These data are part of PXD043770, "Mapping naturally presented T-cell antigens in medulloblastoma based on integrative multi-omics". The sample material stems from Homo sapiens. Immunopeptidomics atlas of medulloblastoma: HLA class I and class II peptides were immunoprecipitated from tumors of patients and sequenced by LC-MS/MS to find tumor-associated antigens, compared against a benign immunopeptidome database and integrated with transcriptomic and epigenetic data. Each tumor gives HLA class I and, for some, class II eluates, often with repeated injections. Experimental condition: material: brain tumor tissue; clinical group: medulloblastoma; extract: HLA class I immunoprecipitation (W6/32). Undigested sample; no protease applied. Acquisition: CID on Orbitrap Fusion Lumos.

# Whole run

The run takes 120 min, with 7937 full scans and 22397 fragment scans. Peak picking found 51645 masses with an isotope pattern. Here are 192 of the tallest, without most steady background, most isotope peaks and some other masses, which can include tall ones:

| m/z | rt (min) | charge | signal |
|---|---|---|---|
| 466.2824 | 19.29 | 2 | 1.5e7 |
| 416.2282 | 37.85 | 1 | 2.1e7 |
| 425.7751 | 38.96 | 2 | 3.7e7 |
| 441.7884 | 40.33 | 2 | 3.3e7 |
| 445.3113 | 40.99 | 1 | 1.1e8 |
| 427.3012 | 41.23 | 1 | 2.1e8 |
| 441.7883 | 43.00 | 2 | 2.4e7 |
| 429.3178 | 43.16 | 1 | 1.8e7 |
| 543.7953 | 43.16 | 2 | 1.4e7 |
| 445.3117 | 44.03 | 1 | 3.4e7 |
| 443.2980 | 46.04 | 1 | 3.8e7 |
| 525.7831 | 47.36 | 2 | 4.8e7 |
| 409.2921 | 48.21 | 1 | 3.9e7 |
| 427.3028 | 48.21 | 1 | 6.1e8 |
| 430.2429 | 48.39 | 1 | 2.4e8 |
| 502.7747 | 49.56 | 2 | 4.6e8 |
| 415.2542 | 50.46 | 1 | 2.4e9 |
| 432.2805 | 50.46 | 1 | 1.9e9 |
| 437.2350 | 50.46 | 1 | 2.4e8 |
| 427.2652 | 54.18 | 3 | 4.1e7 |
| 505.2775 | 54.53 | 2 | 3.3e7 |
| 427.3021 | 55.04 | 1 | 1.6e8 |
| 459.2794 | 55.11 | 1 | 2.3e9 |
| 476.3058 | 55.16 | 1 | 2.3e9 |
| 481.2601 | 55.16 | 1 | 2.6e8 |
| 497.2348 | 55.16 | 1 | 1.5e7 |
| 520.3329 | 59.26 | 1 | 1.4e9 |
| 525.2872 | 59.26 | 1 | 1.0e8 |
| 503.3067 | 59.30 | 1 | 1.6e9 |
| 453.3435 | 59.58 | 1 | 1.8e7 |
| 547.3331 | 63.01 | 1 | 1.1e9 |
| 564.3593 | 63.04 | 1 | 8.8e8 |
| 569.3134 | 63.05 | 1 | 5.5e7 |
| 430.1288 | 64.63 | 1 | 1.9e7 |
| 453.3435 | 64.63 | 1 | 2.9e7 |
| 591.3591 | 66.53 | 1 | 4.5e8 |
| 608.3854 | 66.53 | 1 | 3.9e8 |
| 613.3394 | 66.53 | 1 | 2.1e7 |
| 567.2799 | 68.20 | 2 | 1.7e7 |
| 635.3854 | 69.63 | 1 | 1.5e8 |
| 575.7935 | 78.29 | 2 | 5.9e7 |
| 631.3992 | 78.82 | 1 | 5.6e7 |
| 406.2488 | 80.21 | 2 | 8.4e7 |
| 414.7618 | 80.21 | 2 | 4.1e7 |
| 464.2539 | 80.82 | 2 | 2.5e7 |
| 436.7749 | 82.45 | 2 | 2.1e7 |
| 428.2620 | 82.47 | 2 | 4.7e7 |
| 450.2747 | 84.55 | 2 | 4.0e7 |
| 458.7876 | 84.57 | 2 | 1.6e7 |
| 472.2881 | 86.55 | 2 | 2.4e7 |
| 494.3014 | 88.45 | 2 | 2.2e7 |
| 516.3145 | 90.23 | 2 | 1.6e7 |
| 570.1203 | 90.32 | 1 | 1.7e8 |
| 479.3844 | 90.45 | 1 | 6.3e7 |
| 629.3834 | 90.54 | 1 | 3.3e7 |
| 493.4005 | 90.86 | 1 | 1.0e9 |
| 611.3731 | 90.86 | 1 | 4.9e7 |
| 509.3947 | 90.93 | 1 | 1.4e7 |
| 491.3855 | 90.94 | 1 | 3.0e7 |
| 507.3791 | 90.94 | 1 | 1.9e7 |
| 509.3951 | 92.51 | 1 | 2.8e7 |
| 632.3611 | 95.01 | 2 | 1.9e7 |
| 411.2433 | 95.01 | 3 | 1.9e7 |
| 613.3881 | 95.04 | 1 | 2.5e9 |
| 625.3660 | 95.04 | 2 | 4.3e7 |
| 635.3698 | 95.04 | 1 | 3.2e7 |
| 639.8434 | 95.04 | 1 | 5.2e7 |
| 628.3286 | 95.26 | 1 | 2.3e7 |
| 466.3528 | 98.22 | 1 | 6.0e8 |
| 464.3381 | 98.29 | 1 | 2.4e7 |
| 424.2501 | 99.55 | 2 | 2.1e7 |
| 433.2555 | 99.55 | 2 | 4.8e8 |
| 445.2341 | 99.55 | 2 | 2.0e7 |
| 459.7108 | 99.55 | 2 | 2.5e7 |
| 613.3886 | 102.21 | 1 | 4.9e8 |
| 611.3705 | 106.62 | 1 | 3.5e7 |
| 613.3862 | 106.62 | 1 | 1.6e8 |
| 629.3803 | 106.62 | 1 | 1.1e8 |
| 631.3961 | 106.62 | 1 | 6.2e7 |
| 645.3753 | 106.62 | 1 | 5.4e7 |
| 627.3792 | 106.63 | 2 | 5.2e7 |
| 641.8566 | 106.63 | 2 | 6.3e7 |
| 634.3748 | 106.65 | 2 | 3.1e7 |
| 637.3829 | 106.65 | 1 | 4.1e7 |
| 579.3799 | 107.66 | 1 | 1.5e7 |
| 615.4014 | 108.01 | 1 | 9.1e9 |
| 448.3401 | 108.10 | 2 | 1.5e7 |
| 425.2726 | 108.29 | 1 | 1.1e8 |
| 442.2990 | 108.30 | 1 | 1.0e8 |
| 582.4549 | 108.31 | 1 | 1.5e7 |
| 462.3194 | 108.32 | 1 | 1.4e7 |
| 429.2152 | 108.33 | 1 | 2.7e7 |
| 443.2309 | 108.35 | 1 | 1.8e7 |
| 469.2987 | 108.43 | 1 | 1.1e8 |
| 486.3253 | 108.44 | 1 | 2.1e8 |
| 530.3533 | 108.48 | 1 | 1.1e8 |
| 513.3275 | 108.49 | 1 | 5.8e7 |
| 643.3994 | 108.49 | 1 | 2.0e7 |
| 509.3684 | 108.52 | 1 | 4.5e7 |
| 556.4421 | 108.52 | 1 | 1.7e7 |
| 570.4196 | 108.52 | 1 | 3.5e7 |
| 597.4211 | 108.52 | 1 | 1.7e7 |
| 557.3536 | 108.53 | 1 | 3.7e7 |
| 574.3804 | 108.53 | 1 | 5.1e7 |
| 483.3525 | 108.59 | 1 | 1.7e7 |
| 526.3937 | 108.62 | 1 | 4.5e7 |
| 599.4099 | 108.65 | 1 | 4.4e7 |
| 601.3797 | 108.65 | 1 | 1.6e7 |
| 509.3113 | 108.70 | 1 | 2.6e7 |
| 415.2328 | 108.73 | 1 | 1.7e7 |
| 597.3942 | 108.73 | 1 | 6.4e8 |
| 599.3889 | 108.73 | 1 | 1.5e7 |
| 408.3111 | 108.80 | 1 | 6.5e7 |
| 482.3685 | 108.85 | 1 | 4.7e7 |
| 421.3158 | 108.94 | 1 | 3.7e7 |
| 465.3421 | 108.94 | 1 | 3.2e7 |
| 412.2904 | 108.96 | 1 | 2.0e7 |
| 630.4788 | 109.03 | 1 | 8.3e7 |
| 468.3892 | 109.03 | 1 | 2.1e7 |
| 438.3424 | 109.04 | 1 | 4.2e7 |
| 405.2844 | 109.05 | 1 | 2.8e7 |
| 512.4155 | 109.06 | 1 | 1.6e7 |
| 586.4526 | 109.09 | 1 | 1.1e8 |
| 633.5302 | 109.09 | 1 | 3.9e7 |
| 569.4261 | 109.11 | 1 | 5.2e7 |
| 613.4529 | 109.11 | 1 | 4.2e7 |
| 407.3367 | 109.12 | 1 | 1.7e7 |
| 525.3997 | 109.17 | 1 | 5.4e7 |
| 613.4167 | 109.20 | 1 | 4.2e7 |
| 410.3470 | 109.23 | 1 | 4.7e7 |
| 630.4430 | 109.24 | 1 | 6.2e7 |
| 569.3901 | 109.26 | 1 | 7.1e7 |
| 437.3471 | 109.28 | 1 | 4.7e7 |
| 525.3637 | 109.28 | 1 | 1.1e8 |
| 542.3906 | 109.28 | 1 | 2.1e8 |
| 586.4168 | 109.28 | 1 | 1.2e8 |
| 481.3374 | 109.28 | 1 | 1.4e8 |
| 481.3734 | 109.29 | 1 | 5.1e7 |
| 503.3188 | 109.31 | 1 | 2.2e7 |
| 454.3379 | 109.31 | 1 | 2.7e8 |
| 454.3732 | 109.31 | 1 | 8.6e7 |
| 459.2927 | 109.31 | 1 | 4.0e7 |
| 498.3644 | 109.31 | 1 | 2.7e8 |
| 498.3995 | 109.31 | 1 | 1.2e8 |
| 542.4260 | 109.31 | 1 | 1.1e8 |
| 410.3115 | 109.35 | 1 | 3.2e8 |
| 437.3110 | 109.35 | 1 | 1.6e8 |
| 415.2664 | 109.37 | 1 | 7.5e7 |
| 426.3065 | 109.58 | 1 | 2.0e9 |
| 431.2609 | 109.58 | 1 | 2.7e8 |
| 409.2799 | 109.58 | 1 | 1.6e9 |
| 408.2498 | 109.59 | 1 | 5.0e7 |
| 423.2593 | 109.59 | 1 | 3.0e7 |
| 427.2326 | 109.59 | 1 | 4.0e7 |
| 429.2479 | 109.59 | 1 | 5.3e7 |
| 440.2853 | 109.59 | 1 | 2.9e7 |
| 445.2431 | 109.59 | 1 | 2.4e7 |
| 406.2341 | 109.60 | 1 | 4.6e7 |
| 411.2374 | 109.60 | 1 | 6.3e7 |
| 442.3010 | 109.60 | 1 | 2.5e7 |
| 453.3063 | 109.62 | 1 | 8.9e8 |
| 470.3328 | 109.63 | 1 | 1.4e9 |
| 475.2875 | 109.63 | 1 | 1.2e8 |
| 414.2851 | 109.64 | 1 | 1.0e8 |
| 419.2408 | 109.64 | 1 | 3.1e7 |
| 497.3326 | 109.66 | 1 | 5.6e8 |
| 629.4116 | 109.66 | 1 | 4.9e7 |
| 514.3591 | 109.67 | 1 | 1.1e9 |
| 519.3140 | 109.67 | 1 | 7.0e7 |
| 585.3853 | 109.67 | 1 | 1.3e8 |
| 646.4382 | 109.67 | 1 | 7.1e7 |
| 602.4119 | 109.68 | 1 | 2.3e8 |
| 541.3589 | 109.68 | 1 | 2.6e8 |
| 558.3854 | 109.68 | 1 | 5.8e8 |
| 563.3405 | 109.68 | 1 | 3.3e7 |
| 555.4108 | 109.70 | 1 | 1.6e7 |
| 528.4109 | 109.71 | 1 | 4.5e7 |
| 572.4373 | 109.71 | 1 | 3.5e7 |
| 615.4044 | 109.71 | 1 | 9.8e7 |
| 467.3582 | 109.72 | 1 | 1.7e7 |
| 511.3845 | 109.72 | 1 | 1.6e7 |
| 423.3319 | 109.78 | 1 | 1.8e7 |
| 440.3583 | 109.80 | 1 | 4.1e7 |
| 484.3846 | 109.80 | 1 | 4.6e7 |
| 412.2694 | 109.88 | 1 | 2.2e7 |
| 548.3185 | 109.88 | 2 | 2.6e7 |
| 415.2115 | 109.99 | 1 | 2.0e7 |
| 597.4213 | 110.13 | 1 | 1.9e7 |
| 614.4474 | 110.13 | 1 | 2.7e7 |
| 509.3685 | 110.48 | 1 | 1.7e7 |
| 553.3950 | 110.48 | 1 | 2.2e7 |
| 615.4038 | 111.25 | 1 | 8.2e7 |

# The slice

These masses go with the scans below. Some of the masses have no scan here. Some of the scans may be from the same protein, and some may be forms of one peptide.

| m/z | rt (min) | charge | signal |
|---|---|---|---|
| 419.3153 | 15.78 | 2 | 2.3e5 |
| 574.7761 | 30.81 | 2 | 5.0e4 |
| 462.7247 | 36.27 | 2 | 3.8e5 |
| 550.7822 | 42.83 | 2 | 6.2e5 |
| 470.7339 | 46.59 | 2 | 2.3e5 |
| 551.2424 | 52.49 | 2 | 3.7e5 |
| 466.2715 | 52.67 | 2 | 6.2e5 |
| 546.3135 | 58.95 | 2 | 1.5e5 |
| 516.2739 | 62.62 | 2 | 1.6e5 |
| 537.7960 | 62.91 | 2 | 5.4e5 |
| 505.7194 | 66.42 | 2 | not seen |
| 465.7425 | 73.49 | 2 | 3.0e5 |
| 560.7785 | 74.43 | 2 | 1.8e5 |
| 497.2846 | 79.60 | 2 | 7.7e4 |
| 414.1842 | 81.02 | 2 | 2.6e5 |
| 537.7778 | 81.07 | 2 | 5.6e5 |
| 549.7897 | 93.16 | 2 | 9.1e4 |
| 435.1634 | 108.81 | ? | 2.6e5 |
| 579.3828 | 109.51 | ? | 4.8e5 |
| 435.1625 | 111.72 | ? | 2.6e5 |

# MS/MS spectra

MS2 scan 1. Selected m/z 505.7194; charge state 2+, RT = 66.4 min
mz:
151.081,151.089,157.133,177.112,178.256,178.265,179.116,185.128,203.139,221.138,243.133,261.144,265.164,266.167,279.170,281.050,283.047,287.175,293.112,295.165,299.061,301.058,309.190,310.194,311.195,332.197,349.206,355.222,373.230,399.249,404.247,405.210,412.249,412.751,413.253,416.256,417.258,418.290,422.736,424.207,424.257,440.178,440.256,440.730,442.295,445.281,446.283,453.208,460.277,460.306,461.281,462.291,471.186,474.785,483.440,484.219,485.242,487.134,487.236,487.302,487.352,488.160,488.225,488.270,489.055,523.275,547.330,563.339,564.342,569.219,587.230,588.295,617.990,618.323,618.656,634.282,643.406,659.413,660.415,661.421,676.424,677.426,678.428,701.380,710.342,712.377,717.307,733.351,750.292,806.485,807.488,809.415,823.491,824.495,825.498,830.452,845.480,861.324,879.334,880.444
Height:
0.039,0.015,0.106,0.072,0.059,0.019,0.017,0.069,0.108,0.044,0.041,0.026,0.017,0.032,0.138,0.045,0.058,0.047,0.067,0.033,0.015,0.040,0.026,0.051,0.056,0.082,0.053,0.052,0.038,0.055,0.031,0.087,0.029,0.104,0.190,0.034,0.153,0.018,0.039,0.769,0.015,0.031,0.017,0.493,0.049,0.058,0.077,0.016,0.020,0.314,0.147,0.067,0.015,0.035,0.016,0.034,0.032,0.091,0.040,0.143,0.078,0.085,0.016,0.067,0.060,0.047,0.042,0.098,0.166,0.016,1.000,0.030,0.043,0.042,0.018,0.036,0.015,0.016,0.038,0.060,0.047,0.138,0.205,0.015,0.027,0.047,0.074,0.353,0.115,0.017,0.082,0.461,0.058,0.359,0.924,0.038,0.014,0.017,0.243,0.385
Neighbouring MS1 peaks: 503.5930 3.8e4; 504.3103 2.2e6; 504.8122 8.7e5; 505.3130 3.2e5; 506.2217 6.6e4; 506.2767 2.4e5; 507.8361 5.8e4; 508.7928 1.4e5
What each peak is: 243.133 y2-H2O | 261.144 y2 | 424.207 y3 | 488.160 b5 | 523.275 y4 | 569.219 b6-H2O | 587.230 b6 | 750.292 b7 | 861.324 b8-H2O | 879.334 b8
Suggested sequence: DADDAVYEL
Estimated confidence: 99%
Source protein: Serine/arginine-rich splicing factor 4 (SRSF4, Q08170) (or a close relative)
Apparently also in the isolation window: ALFLTLTTK/2 at m/z 504.31, with 185.128 b2 | 332.197 b3 | 349.206 y3 | 445.281 b4 | 462.291 y4 | 563.339 y5 | 659.413 b6 | 676.424 y6 | 823.491 y7

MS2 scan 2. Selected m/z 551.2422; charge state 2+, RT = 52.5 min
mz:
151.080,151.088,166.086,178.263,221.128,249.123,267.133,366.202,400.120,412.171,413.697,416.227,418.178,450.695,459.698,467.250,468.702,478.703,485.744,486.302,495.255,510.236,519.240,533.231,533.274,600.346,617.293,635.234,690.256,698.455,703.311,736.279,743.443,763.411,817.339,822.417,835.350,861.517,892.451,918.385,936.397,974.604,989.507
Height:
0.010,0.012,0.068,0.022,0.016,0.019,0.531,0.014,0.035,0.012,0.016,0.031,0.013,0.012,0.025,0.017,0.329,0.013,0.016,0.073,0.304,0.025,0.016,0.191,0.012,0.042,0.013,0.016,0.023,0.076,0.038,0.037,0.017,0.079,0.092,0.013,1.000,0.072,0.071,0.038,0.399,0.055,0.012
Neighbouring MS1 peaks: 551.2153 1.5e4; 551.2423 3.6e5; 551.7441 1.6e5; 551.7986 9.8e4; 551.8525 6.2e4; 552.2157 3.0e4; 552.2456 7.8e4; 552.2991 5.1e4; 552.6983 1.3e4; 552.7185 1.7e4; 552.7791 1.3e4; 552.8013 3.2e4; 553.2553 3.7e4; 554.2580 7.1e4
What each peak is: 166.086 y1 | 249.123 y2-H2O | 267.133 y2 | 366.202 y3 | 467.250 y4 | 519.240 parent-CH4SO++ | 635.234 b6 | 736.279 b7 | 817.339 b8-H2O | 835.350 b8 | 918.385 b9-H2O | 936.397 b9
Suggested sequence: M(+15.99)PSSDTTVTF
Estimated confidence: 90%
Source protein: Mitogen-activated protein kinase kinase kinase 1 (MAP3K1, Q13233)

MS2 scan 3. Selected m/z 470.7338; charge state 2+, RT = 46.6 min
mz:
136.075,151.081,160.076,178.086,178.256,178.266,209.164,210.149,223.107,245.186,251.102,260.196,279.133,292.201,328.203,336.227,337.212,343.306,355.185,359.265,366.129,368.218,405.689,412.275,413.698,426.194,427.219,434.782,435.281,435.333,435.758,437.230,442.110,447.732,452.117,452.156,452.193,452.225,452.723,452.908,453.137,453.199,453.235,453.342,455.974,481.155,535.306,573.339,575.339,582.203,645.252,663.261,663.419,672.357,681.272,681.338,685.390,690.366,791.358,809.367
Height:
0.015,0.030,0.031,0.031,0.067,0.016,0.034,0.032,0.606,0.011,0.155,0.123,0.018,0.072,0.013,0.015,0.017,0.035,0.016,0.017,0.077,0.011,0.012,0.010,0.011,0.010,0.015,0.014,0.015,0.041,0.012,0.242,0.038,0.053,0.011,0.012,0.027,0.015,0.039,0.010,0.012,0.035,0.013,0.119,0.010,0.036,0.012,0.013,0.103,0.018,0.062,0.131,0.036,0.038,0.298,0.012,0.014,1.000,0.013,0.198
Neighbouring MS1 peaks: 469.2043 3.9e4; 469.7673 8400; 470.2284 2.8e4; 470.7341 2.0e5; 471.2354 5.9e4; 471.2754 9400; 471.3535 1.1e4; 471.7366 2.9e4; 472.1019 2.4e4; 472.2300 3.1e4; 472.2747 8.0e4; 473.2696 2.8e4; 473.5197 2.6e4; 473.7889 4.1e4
What each peak is: 136.075 immonium Y | 223.107 a2 | 251.102 b2 | 260.196 y2 | 359.265 y3 | 366.129 b3 | 427.219 y7++ | 481.155 b4 | 575.339 y5 | 582.203 b5 | 663.261 b6-H2O | 672.357 y6-H2O | 681.272 b6 | 690.366 y6 | 791.358 b7-H2O | 809.367 b7
Suggested sequence: SYDDTVKL
Estimated confidence: 99%
Source protein: Probable cytosolic iron-sulfur protein assembly protein CIAO1 (CIAO1, O76071)

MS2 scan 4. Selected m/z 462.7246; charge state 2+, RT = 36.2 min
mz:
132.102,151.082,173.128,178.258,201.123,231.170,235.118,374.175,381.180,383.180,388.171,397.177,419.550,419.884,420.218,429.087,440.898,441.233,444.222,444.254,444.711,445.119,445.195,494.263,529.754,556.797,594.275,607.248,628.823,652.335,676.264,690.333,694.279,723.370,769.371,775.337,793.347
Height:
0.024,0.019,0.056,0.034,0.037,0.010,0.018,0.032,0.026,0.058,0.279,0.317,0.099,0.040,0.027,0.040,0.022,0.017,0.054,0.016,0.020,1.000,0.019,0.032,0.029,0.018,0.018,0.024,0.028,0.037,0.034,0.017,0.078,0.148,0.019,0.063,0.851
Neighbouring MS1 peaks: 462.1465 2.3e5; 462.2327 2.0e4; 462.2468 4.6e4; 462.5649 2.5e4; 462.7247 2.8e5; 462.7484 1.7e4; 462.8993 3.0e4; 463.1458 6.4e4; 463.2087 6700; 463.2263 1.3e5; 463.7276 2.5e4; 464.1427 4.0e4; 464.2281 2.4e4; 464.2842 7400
What each peak is: 132.102 y1 | 231.170 y2 | 235.118 b2 | 388.171 b8-H2O++ | 397.177 b8++ | 607.248 b6 | 676.264 b7-H2O | 690.333 y7 | 694.279 b7 | 769.371 y8-H2O | 775.337 b8-H2O | 793.347 b8
Suggested sequence: HPGEADSVL
Estimated confidence: 99%
Source protein: SURP and G-patch domain-containing protein 2 (SUGP2, Q8IX01)

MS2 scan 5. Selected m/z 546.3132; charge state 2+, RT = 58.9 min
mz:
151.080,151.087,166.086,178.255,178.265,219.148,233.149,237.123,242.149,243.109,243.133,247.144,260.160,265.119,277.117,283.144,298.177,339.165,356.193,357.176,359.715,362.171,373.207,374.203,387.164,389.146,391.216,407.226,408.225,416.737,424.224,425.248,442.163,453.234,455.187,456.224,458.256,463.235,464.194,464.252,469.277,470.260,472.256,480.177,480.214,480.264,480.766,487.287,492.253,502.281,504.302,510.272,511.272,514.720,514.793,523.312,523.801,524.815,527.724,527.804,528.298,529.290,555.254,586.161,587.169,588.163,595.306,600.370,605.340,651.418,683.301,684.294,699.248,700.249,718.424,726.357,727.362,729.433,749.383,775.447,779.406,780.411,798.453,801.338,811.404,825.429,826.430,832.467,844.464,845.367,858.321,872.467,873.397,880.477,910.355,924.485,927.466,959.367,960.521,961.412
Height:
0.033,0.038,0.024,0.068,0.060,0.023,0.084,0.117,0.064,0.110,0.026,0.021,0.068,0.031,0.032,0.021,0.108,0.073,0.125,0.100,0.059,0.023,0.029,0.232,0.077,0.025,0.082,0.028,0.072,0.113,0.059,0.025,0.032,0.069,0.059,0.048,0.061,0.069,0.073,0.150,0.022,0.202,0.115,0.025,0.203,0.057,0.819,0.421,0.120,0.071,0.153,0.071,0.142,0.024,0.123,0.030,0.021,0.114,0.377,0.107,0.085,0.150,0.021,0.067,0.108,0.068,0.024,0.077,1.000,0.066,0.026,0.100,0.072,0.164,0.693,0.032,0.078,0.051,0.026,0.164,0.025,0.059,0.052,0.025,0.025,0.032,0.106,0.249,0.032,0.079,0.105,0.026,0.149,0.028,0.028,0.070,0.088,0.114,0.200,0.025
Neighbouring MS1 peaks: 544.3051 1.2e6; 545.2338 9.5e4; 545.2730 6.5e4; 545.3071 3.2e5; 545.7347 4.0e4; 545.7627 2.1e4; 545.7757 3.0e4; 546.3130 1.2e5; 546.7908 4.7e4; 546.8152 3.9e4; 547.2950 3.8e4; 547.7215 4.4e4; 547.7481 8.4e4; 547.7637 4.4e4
What each peak is: 237.123 internal YT-CO | 242.149 y2-H2O | 243.109 internal NQ | 243.133 y2-NH3 | 260.160 y2 | 265.119 internal YT | 356.193 y3-H2O | 357.176 y3-NH3 | 359.715 b6++ | 374.203 y3 | 408.225 b7-NH3++ | 416.737 b7++ | 469.277 y4-H2O | 470.260 y4-NH3 | 472.256 b8-NH3++ | 480.766 b8++ | 487.287 y4 | 492.253 b4 | 600.370 y5 | 605.340 b5 | 718.424 b6 | 832.467 b7 | 960.521 b8
Suggested sequence: RYTAILNQI
Estimated confidence: 99%
Source protein: Collagen alpha-1(XIV) chain (COL14A1, Q05707)

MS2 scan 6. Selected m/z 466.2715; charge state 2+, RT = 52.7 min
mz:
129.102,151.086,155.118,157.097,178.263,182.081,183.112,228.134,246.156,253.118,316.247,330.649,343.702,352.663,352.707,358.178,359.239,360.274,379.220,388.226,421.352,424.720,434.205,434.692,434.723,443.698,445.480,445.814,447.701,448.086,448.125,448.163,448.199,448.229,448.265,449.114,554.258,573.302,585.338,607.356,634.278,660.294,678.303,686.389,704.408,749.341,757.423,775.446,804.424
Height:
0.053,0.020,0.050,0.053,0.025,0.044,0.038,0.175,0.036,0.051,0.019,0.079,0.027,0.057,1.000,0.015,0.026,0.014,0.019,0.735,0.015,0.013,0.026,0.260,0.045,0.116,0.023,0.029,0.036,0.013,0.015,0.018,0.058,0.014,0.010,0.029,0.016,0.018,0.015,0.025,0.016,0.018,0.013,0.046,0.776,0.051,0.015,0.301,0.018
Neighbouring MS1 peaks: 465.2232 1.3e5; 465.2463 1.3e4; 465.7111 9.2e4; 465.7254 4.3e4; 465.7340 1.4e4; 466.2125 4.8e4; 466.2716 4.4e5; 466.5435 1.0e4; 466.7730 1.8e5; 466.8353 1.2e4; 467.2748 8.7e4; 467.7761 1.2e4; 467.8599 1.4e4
What each peak is: 129.102 a2 | 157.097 b2 | 228.134 b3 | 246.156 y2 | 343.702 y6-H2O++ | 352.707 y6++ | 359.239 y3 | 379.220 y7-H2O++ | 388.226 y7++ | 573.302 b6 | 607.356 y5 | 686.389 b7 | 704.408 y6 | 757.423 b8 | 775.446 y7
Suggested sequence: GVAPFTIAR
Estimated confidence: 99%
Source protein: Collagen alpha-3(VI) chain (COL6A3, P12111)

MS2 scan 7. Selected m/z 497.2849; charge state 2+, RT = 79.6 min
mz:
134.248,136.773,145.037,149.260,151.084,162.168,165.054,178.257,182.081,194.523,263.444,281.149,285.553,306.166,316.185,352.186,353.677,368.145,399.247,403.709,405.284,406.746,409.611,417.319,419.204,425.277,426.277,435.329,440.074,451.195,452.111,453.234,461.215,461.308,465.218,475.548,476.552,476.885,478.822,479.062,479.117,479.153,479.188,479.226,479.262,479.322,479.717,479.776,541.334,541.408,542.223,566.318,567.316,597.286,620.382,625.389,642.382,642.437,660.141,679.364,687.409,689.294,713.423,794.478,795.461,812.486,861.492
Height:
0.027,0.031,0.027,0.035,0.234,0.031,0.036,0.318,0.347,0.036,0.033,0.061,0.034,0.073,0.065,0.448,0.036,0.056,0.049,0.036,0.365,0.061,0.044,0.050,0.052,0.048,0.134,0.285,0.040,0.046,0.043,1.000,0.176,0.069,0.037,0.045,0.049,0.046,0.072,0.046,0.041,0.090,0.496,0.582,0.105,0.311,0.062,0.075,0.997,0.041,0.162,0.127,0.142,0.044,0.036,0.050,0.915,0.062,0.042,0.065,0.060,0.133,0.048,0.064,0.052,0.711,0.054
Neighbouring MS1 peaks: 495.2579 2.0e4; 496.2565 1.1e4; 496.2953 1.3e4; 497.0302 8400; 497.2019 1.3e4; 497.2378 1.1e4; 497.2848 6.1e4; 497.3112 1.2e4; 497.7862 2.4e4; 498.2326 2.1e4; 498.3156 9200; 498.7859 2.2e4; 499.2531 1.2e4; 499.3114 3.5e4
What each peak is: 182.081 y1 | 281.149 y2 | 352.186 y3 | 453.234 y4 | 541.334 b5 | 566.318 y5 | 642.382 b6 | 713.423 b7 | 794.478 b8-H2O | 795.461 b8-NH3 | 812.486 b8
Suggested sequence: NSLLLTAVY
Estimated confidence: 65%
Runners-up: GSGLLTLAVY, 30%
Source protein: Ferroportin (SLC40A1, Q9NP59), if the peptide is right

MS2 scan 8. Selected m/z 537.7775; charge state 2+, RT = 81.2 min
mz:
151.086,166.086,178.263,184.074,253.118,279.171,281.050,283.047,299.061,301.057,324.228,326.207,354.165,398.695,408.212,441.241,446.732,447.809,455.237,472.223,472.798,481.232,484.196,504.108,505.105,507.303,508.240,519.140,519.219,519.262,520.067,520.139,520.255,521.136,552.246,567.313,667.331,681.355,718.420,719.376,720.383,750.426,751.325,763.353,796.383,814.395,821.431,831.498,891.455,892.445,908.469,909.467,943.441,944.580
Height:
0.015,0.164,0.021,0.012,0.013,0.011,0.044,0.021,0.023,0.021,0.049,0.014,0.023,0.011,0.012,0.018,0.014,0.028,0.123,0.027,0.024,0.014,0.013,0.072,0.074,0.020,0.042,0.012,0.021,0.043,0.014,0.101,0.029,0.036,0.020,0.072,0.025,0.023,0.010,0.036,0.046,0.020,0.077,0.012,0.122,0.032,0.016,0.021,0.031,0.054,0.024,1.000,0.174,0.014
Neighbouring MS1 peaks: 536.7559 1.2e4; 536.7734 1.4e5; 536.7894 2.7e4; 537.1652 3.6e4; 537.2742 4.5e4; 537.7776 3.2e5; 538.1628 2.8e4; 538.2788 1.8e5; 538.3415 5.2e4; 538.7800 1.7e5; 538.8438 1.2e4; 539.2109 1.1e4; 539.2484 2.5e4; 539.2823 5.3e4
What each peak is: 166.086 y1 | 279.171 y2 | 324.228 b3 | 508.240 y4 | 567.313 b6 | 681.355 b7 | 751.325 y7 | 796.383 b8 | 891.455 b9-H2O | 892.445 b9-NH3 | 909.467 b9
Suggested sequence: LPIDGANDLF
Estimated confidence: 99%
Source protein: Protein O-GlcNAcase (OGA, O60502)

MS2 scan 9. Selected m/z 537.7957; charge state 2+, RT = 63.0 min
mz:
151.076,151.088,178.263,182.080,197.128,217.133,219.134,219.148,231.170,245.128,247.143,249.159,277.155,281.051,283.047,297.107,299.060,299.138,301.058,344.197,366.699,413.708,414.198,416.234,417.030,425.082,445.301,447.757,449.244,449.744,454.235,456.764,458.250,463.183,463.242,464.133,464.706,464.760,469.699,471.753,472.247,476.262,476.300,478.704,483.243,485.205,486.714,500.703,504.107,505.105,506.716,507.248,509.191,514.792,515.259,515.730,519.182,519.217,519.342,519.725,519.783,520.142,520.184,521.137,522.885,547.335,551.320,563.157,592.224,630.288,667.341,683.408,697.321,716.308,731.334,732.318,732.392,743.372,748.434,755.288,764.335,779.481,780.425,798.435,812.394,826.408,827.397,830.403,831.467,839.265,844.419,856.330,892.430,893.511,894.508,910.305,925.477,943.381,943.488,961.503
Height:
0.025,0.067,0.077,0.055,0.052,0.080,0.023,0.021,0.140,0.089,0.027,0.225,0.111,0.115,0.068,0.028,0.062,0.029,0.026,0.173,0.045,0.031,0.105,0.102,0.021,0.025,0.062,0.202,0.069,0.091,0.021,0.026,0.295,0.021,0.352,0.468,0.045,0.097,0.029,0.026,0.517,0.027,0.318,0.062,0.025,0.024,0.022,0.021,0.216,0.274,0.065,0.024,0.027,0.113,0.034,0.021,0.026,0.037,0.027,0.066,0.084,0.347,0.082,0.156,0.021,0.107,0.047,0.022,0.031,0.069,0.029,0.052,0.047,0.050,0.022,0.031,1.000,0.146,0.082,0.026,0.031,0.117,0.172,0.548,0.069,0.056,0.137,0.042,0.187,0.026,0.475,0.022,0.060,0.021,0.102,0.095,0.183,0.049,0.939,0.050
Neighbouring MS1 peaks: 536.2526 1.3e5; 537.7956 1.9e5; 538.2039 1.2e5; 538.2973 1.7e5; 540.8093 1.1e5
What each peak is: 231.170 y2 | 249.159 a2 | 277.155 b2 | 413.708 b7-H2O++ | 445.301 y4 | 463.242 b8-H2O++ | 472.247 b8++ | 630.288 b5 | 683.408 y6 | 743.372 b6 | 780.425 y7-H2O | 798.435 y7 | 826.408 b7-H2O | 844.419 b7 | 925.477 b8-H2O | 943.488 b8 | 961.503 y8
Suggested sequence: LYDTHITVL
Estimated confidence: 99%
Source protein: Ubiquitin carboxyl-terminal hydrolase 11 (USP11, P51784)
Apparently also in the isolation window: FPVPKPIDY/2 at m/z 538.30, with 182.080 y1 | 245.128 b2 | 297.107 y2 | 344.197 b3 | 507.248 y4 | 732.392 y6 | 779.481 b7 | 894.508 b8

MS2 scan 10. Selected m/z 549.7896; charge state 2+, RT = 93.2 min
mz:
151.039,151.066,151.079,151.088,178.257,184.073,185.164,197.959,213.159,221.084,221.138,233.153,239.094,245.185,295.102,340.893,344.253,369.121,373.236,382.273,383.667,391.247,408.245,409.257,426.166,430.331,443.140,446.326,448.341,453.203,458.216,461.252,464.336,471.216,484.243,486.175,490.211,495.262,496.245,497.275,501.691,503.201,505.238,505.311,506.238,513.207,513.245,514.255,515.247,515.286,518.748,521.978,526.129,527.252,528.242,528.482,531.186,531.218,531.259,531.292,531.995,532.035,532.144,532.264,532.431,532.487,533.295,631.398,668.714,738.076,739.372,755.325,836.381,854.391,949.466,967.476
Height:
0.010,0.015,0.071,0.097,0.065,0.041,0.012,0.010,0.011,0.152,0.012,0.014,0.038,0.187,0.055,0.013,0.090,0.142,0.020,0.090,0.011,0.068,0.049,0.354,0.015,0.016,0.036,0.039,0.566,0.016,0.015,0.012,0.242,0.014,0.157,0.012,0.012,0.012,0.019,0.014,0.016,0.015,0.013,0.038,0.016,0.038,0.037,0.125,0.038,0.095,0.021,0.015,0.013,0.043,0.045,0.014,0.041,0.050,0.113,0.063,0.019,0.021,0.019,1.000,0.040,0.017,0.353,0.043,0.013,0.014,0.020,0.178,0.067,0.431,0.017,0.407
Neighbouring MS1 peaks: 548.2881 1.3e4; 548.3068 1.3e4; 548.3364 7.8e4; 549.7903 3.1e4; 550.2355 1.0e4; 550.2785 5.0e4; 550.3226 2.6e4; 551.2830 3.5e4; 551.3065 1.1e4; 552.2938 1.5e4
What each peak is: 245.185 y2 | 344.253 y3 | 426.166 b3 | 755.325 b6 | 836.381 b7-H2O | 854.391 b7 | 949.466 b8-H2O | 967.476 b8
Suggested sequence: YFDESLVLL
Estimated confidence: 95%
Source protein: Galactose-3-O-sulfotransferase 4 (GAL3ST4, Q96RP7) (or a close relative)

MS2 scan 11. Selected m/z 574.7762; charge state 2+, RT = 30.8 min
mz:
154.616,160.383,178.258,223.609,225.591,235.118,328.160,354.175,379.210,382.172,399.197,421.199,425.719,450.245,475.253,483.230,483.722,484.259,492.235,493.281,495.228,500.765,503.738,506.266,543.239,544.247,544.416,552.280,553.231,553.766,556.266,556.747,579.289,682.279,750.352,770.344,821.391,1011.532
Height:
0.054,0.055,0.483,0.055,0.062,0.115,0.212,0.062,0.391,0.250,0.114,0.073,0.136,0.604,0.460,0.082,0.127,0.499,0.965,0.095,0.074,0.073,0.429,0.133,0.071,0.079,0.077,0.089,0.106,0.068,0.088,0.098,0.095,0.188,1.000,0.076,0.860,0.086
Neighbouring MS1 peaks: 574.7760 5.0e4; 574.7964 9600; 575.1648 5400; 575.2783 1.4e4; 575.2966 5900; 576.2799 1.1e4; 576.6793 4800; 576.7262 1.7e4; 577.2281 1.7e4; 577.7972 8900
What each peak is: 328.160 b4 | 379.210 y3 | 382.172 b5-NH3 | 399.197 b5 | 450.245 y4 | 483.230 b11-H2O++ | 483.722 b11-NH3++ | 492.235 b11++ | 495.228 y10-NH3++ | 503.738 y10++ | 553.231 b7-NH3 | 579.289 y5 | 682.279 b8-NH3 | 750.352 y7 | 770.344 b9 | 821.391 y8
Suggested sequence: AAGQAGNEAGRF
Estimated confidence: 99%
Source protein: Suprabasin (SBSN, Q6UWP8)

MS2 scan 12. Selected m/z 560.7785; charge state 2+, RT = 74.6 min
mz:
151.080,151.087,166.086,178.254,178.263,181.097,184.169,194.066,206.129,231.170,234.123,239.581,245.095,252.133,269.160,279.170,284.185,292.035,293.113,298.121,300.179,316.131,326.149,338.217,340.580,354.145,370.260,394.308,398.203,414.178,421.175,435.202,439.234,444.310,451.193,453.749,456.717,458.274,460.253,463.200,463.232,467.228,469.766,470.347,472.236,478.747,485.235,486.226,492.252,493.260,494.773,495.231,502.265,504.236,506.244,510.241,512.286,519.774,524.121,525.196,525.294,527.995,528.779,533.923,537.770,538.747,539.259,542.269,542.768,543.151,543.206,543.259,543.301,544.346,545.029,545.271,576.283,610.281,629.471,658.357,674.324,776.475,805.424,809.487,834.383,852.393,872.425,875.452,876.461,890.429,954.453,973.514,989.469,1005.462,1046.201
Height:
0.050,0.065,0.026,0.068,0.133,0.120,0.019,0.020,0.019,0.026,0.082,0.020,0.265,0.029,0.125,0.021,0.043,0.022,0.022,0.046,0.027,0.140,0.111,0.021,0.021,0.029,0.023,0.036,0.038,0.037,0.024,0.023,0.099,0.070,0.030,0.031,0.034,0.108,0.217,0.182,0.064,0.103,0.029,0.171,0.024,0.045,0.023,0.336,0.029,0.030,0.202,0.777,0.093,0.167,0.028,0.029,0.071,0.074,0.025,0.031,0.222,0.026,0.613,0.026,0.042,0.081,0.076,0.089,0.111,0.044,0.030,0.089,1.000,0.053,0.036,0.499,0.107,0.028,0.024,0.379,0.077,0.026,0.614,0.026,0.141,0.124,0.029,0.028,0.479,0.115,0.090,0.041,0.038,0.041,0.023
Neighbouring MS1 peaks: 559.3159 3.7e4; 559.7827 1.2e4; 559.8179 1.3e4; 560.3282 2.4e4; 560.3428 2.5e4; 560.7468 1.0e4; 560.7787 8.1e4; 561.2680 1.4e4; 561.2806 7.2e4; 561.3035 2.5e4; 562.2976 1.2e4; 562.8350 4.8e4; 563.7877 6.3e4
What each peak is: 181.097 b2-CH4SO | 245.095 b2 | 252.133 b3-CH4SO | 269.160 y2 | 298.121 b3-H2O | 316.131 b3 | 398.203 y3 | 414.178 internal FEH | 435.202 a4 | 463.200 b4 | 486.226 b8-H2O++ | 495.231 b8++ | 512.286 b5-CH4SO | 528.779 parent-CH4SO++ | 545.271 y4 | 576.283 b5 | 658.357 y5 | 805.424 y6 | 834.383 b7-H2O | 852.393 b7 | 876.461 y7 | 973.514 y8
Suggested sequence: M(+15.99)PAFIFEHI
Estimated confidence: 99%
Source protein: Syntenin-1 (SDCBP, O00560)

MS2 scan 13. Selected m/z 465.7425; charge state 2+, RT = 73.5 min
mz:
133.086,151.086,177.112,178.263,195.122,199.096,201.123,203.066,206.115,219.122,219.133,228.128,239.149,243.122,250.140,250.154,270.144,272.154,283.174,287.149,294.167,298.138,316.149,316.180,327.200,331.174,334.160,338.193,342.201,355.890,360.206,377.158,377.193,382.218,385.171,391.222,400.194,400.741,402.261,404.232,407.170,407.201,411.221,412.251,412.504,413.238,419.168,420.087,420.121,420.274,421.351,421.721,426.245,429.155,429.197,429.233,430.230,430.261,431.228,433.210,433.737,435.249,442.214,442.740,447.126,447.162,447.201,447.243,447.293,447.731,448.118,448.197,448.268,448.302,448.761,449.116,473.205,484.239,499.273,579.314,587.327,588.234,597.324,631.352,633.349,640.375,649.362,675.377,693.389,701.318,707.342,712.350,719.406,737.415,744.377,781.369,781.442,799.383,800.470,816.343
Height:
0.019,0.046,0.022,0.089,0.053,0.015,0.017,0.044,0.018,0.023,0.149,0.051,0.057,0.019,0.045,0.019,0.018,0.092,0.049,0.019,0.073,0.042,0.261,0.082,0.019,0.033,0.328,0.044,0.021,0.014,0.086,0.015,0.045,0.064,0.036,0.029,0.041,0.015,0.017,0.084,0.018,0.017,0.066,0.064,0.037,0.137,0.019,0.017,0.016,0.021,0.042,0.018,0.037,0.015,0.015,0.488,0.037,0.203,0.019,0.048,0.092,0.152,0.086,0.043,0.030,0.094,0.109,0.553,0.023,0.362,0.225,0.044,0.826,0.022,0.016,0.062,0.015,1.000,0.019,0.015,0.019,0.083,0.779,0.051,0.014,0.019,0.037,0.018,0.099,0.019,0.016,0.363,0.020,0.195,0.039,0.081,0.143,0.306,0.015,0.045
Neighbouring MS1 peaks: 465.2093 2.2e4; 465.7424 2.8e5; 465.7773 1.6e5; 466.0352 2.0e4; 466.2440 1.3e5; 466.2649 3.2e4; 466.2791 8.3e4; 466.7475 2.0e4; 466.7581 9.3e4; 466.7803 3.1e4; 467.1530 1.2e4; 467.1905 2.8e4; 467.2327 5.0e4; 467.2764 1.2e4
What each peak is: 151.086 b2-H2O | 201.123 y2-H2O | 203.066 internal DS | 219.133 y2 | 270.144 b3 | 316.149 y3-H2O | 334.160 y3 | 385.171 b4 | 429.233 y4-H2O | 447.243 y4 | 484.239 b5 | 579.314 b6-H2O | 597.324 b6 | 712.350 b7 | 744.377 y7-H2O | 781.369 b8-H2O | 799.383 b8
Suggested sequence: APTDVLDSL
Estimated confidence: 98%
Source protein: Fermitin family homolog 3 (FERMT3, Q86UX7)

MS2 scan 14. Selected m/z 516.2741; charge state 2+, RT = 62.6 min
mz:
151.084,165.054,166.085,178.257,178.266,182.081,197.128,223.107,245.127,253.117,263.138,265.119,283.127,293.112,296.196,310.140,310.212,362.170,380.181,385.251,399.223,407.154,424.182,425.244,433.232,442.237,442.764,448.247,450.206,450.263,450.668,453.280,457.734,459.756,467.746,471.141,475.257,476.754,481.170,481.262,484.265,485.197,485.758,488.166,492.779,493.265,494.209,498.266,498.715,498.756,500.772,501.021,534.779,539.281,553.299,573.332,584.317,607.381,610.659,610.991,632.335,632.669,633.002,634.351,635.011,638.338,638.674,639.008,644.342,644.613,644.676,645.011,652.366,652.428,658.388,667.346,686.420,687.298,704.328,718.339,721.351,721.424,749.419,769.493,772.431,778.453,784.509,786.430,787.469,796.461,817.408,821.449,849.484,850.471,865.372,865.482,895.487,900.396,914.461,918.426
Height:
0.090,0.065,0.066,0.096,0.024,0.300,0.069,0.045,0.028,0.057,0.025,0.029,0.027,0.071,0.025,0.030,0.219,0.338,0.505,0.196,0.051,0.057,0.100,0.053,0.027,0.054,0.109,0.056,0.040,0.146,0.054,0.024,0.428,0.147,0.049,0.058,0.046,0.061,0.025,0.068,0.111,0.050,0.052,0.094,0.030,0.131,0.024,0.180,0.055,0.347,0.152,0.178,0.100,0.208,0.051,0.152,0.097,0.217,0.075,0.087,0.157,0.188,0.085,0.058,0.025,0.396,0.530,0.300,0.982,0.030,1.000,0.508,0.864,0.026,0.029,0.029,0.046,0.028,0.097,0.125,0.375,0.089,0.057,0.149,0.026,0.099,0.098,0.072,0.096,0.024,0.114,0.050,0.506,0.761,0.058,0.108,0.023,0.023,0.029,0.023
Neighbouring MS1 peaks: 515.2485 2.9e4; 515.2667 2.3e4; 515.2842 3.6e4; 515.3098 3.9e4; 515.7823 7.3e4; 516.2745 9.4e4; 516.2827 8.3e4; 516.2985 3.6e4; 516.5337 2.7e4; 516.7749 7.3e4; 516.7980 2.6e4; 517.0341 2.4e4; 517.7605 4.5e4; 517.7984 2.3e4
What each peak is: 182.081 y1 | 197.128 b2 | 265.119 y2-H2O | 283.127 y2 | 296.196 b3 | 362.170 y3-H2O | 380.181 y3 | 475.257 y4-H2O | 493.265 y4 | 539.281 b6 | 553.299 internal PVGGEL | 634.351 b7-H2O | 652.366 b7 | 718.339 y7-H2O | 749.419 b8 | 817.408 y8-H2O | 850.471 b9 | 914.461 y9-H2O
Suggested sequence: VPVGGELPTY
Estimated confidence: 99%
Source protein: Tetratricopeptide repeat protein 17 (TTC17, Q96AE7)
Apparently also in the isolation window: VPIPTVNQY/2 at m/z 515.78, with 310.140 y2 | 310.212 b3 | 424.182 y3 | 607.381 b6 | 721.351 y6 | 721.424 b7 | 849.484 b8

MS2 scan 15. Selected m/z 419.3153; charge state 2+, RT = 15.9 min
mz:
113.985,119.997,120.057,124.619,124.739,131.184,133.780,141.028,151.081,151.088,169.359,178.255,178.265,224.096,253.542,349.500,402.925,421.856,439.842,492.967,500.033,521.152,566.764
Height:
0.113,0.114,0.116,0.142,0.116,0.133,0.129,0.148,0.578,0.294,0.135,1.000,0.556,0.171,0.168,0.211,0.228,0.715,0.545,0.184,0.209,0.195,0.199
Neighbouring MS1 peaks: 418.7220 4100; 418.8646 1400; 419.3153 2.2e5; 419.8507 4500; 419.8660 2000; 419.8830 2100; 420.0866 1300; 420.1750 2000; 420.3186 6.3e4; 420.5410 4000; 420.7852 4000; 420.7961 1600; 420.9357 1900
What each peak is: -
Suggested sequence: unidentified

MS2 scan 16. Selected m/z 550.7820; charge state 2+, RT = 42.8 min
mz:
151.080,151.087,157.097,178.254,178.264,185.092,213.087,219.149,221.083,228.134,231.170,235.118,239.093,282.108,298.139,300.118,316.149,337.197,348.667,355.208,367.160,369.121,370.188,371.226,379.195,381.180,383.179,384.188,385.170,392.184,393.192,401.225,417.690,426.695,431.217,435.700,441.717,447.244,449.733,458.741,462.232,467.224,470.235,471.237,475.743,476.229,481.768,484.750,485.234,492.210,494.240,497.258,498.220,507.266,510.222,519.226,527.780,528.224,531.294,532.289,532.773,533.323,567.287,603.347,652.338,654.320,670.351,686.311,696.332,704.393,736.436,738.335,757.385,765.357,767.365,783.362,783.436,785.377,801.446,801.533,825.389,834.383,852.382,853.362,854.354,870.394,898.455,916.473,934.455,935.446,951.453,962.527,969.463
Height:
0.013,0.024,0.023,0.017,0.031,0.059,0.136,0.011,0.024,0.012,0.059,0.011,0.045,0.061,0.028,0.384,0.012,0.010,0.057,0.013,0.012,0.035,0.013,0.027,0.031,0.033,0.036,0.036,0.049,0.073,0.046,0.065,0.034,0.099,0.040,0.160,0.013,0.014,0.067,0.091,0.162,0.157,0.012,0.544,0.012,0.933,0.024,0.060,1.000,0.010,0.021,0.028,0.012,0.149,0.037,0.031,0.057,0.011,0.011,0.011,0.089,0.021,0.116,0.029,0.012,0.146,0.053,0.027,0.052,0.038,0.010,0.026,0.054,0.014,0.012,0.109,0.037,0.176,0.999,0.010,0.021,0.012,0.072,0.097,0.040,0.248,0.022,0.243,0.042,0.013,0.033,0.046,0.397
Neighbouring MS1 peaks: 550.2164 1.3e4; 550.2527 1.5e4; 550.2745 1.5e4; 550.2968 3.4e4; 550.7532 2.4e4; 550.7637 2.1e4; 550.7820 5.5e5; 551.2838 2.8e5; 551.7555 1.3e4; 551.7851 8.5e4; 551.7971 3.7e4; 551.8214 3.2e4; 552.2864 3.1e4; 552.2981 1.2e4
What each peak is: 157.097 a2 | 185.092 b2 | 213.087 internal PD | 231.170 y2 | 282.108 b3-H2O | 298.139 internal ESV-H2O | 300.118 b3 | 316.149 internal ESV | 337.197 internal PTR-H2O | 355.208 internal PTR | 383.179 b7-H2O++ | 392.184 b7++ | 401.225 y7++ | 426.695 b8-H2O++ | 435.700 b8++ | 447.244 y4 | 449.733 y8-H2O++ | 458.741 y8++ | 470.235 internal DPTR | 476.229 b9-H2O++ | 485.234 b9++ | 498.220 b5 | 507.266 y9++ | 567.287 internal PDPTR | 603.347 y5 | 654.320 b6 | 670.351 internal PTRESV | 696.332 internal PDPTRE | 704.393 y6 | 765.357 b7-H2O | 783.362 b7 | 783.436 y7-H2O | 801.446 y7 | 852.382 b8-H2O | 853.362 b8-NH3 | 870.394 b8 | 898.455 y8-H2O | 916.473 y8 | 951.453 b9-H2O | 969.463 b9
Suggested sequence: SPDPTRESVL
Estimated confidence: 99%
Source protein: Olfactomedin-like protein 2B (OLFML2B, Q68BL8)

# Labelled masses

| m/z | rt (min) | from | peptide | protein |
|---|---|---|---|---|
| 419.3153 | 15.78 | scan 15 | not assigned | - |
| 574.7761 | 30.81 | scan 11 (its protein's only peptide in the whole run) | AAGQAGNEAGRF | SBSN (rests on one peptide) |
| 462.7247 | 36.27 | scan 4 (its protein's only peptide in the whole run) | HPGEADSVL | SUGP2 (rests on one peptide) |
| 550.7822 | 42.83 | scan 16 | SPDPTRESVL | OLFML2B |
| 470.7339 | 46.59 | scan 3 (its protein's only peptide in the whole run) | SYDDTVKL | CIAO1 (rests on one peptide) |
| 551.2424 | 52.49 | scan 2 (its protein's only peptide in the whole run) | M(+15.99)PSSDTTVTF | MAP3K1 (rests on one peptide) |
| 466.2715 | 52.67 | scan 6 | GVAPFTIAR | COL6A3 |
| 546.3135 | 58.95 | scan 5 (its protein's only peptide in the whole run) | RYTAILNQI | COL14A1 (rests on one peptide) |
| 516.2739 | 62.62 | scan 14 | VPVGGELPTY | TTC17 |
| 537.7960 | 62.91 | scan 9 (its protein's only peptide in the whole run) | LYDTHITVL | USP11 (rests on one peptide) |
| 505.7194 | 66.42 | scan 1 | DADDAVYEL | SRSF4 (or a close relative) |
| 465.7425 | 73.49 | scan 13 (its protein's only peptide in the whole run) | APTDVLDSL | FERMT3 (rests on one peptide) |
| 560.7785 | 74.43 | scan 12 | M(+15.99)PAFIFEHI | SDCBP |
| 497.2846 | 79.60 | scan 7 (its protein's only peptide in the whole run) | NSLLLTAVY (uncertain) | SLC40A1, if the peptide is right (rests on one peptide) |
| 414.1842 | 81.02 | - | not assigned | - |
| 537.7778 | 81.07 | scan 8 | LPIDGANDLF | OGA |
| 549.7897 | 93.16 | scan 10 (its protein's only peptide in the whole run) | YFDESLVLL | GAL3ST4 (or a close relative) (rests on one peptide) |
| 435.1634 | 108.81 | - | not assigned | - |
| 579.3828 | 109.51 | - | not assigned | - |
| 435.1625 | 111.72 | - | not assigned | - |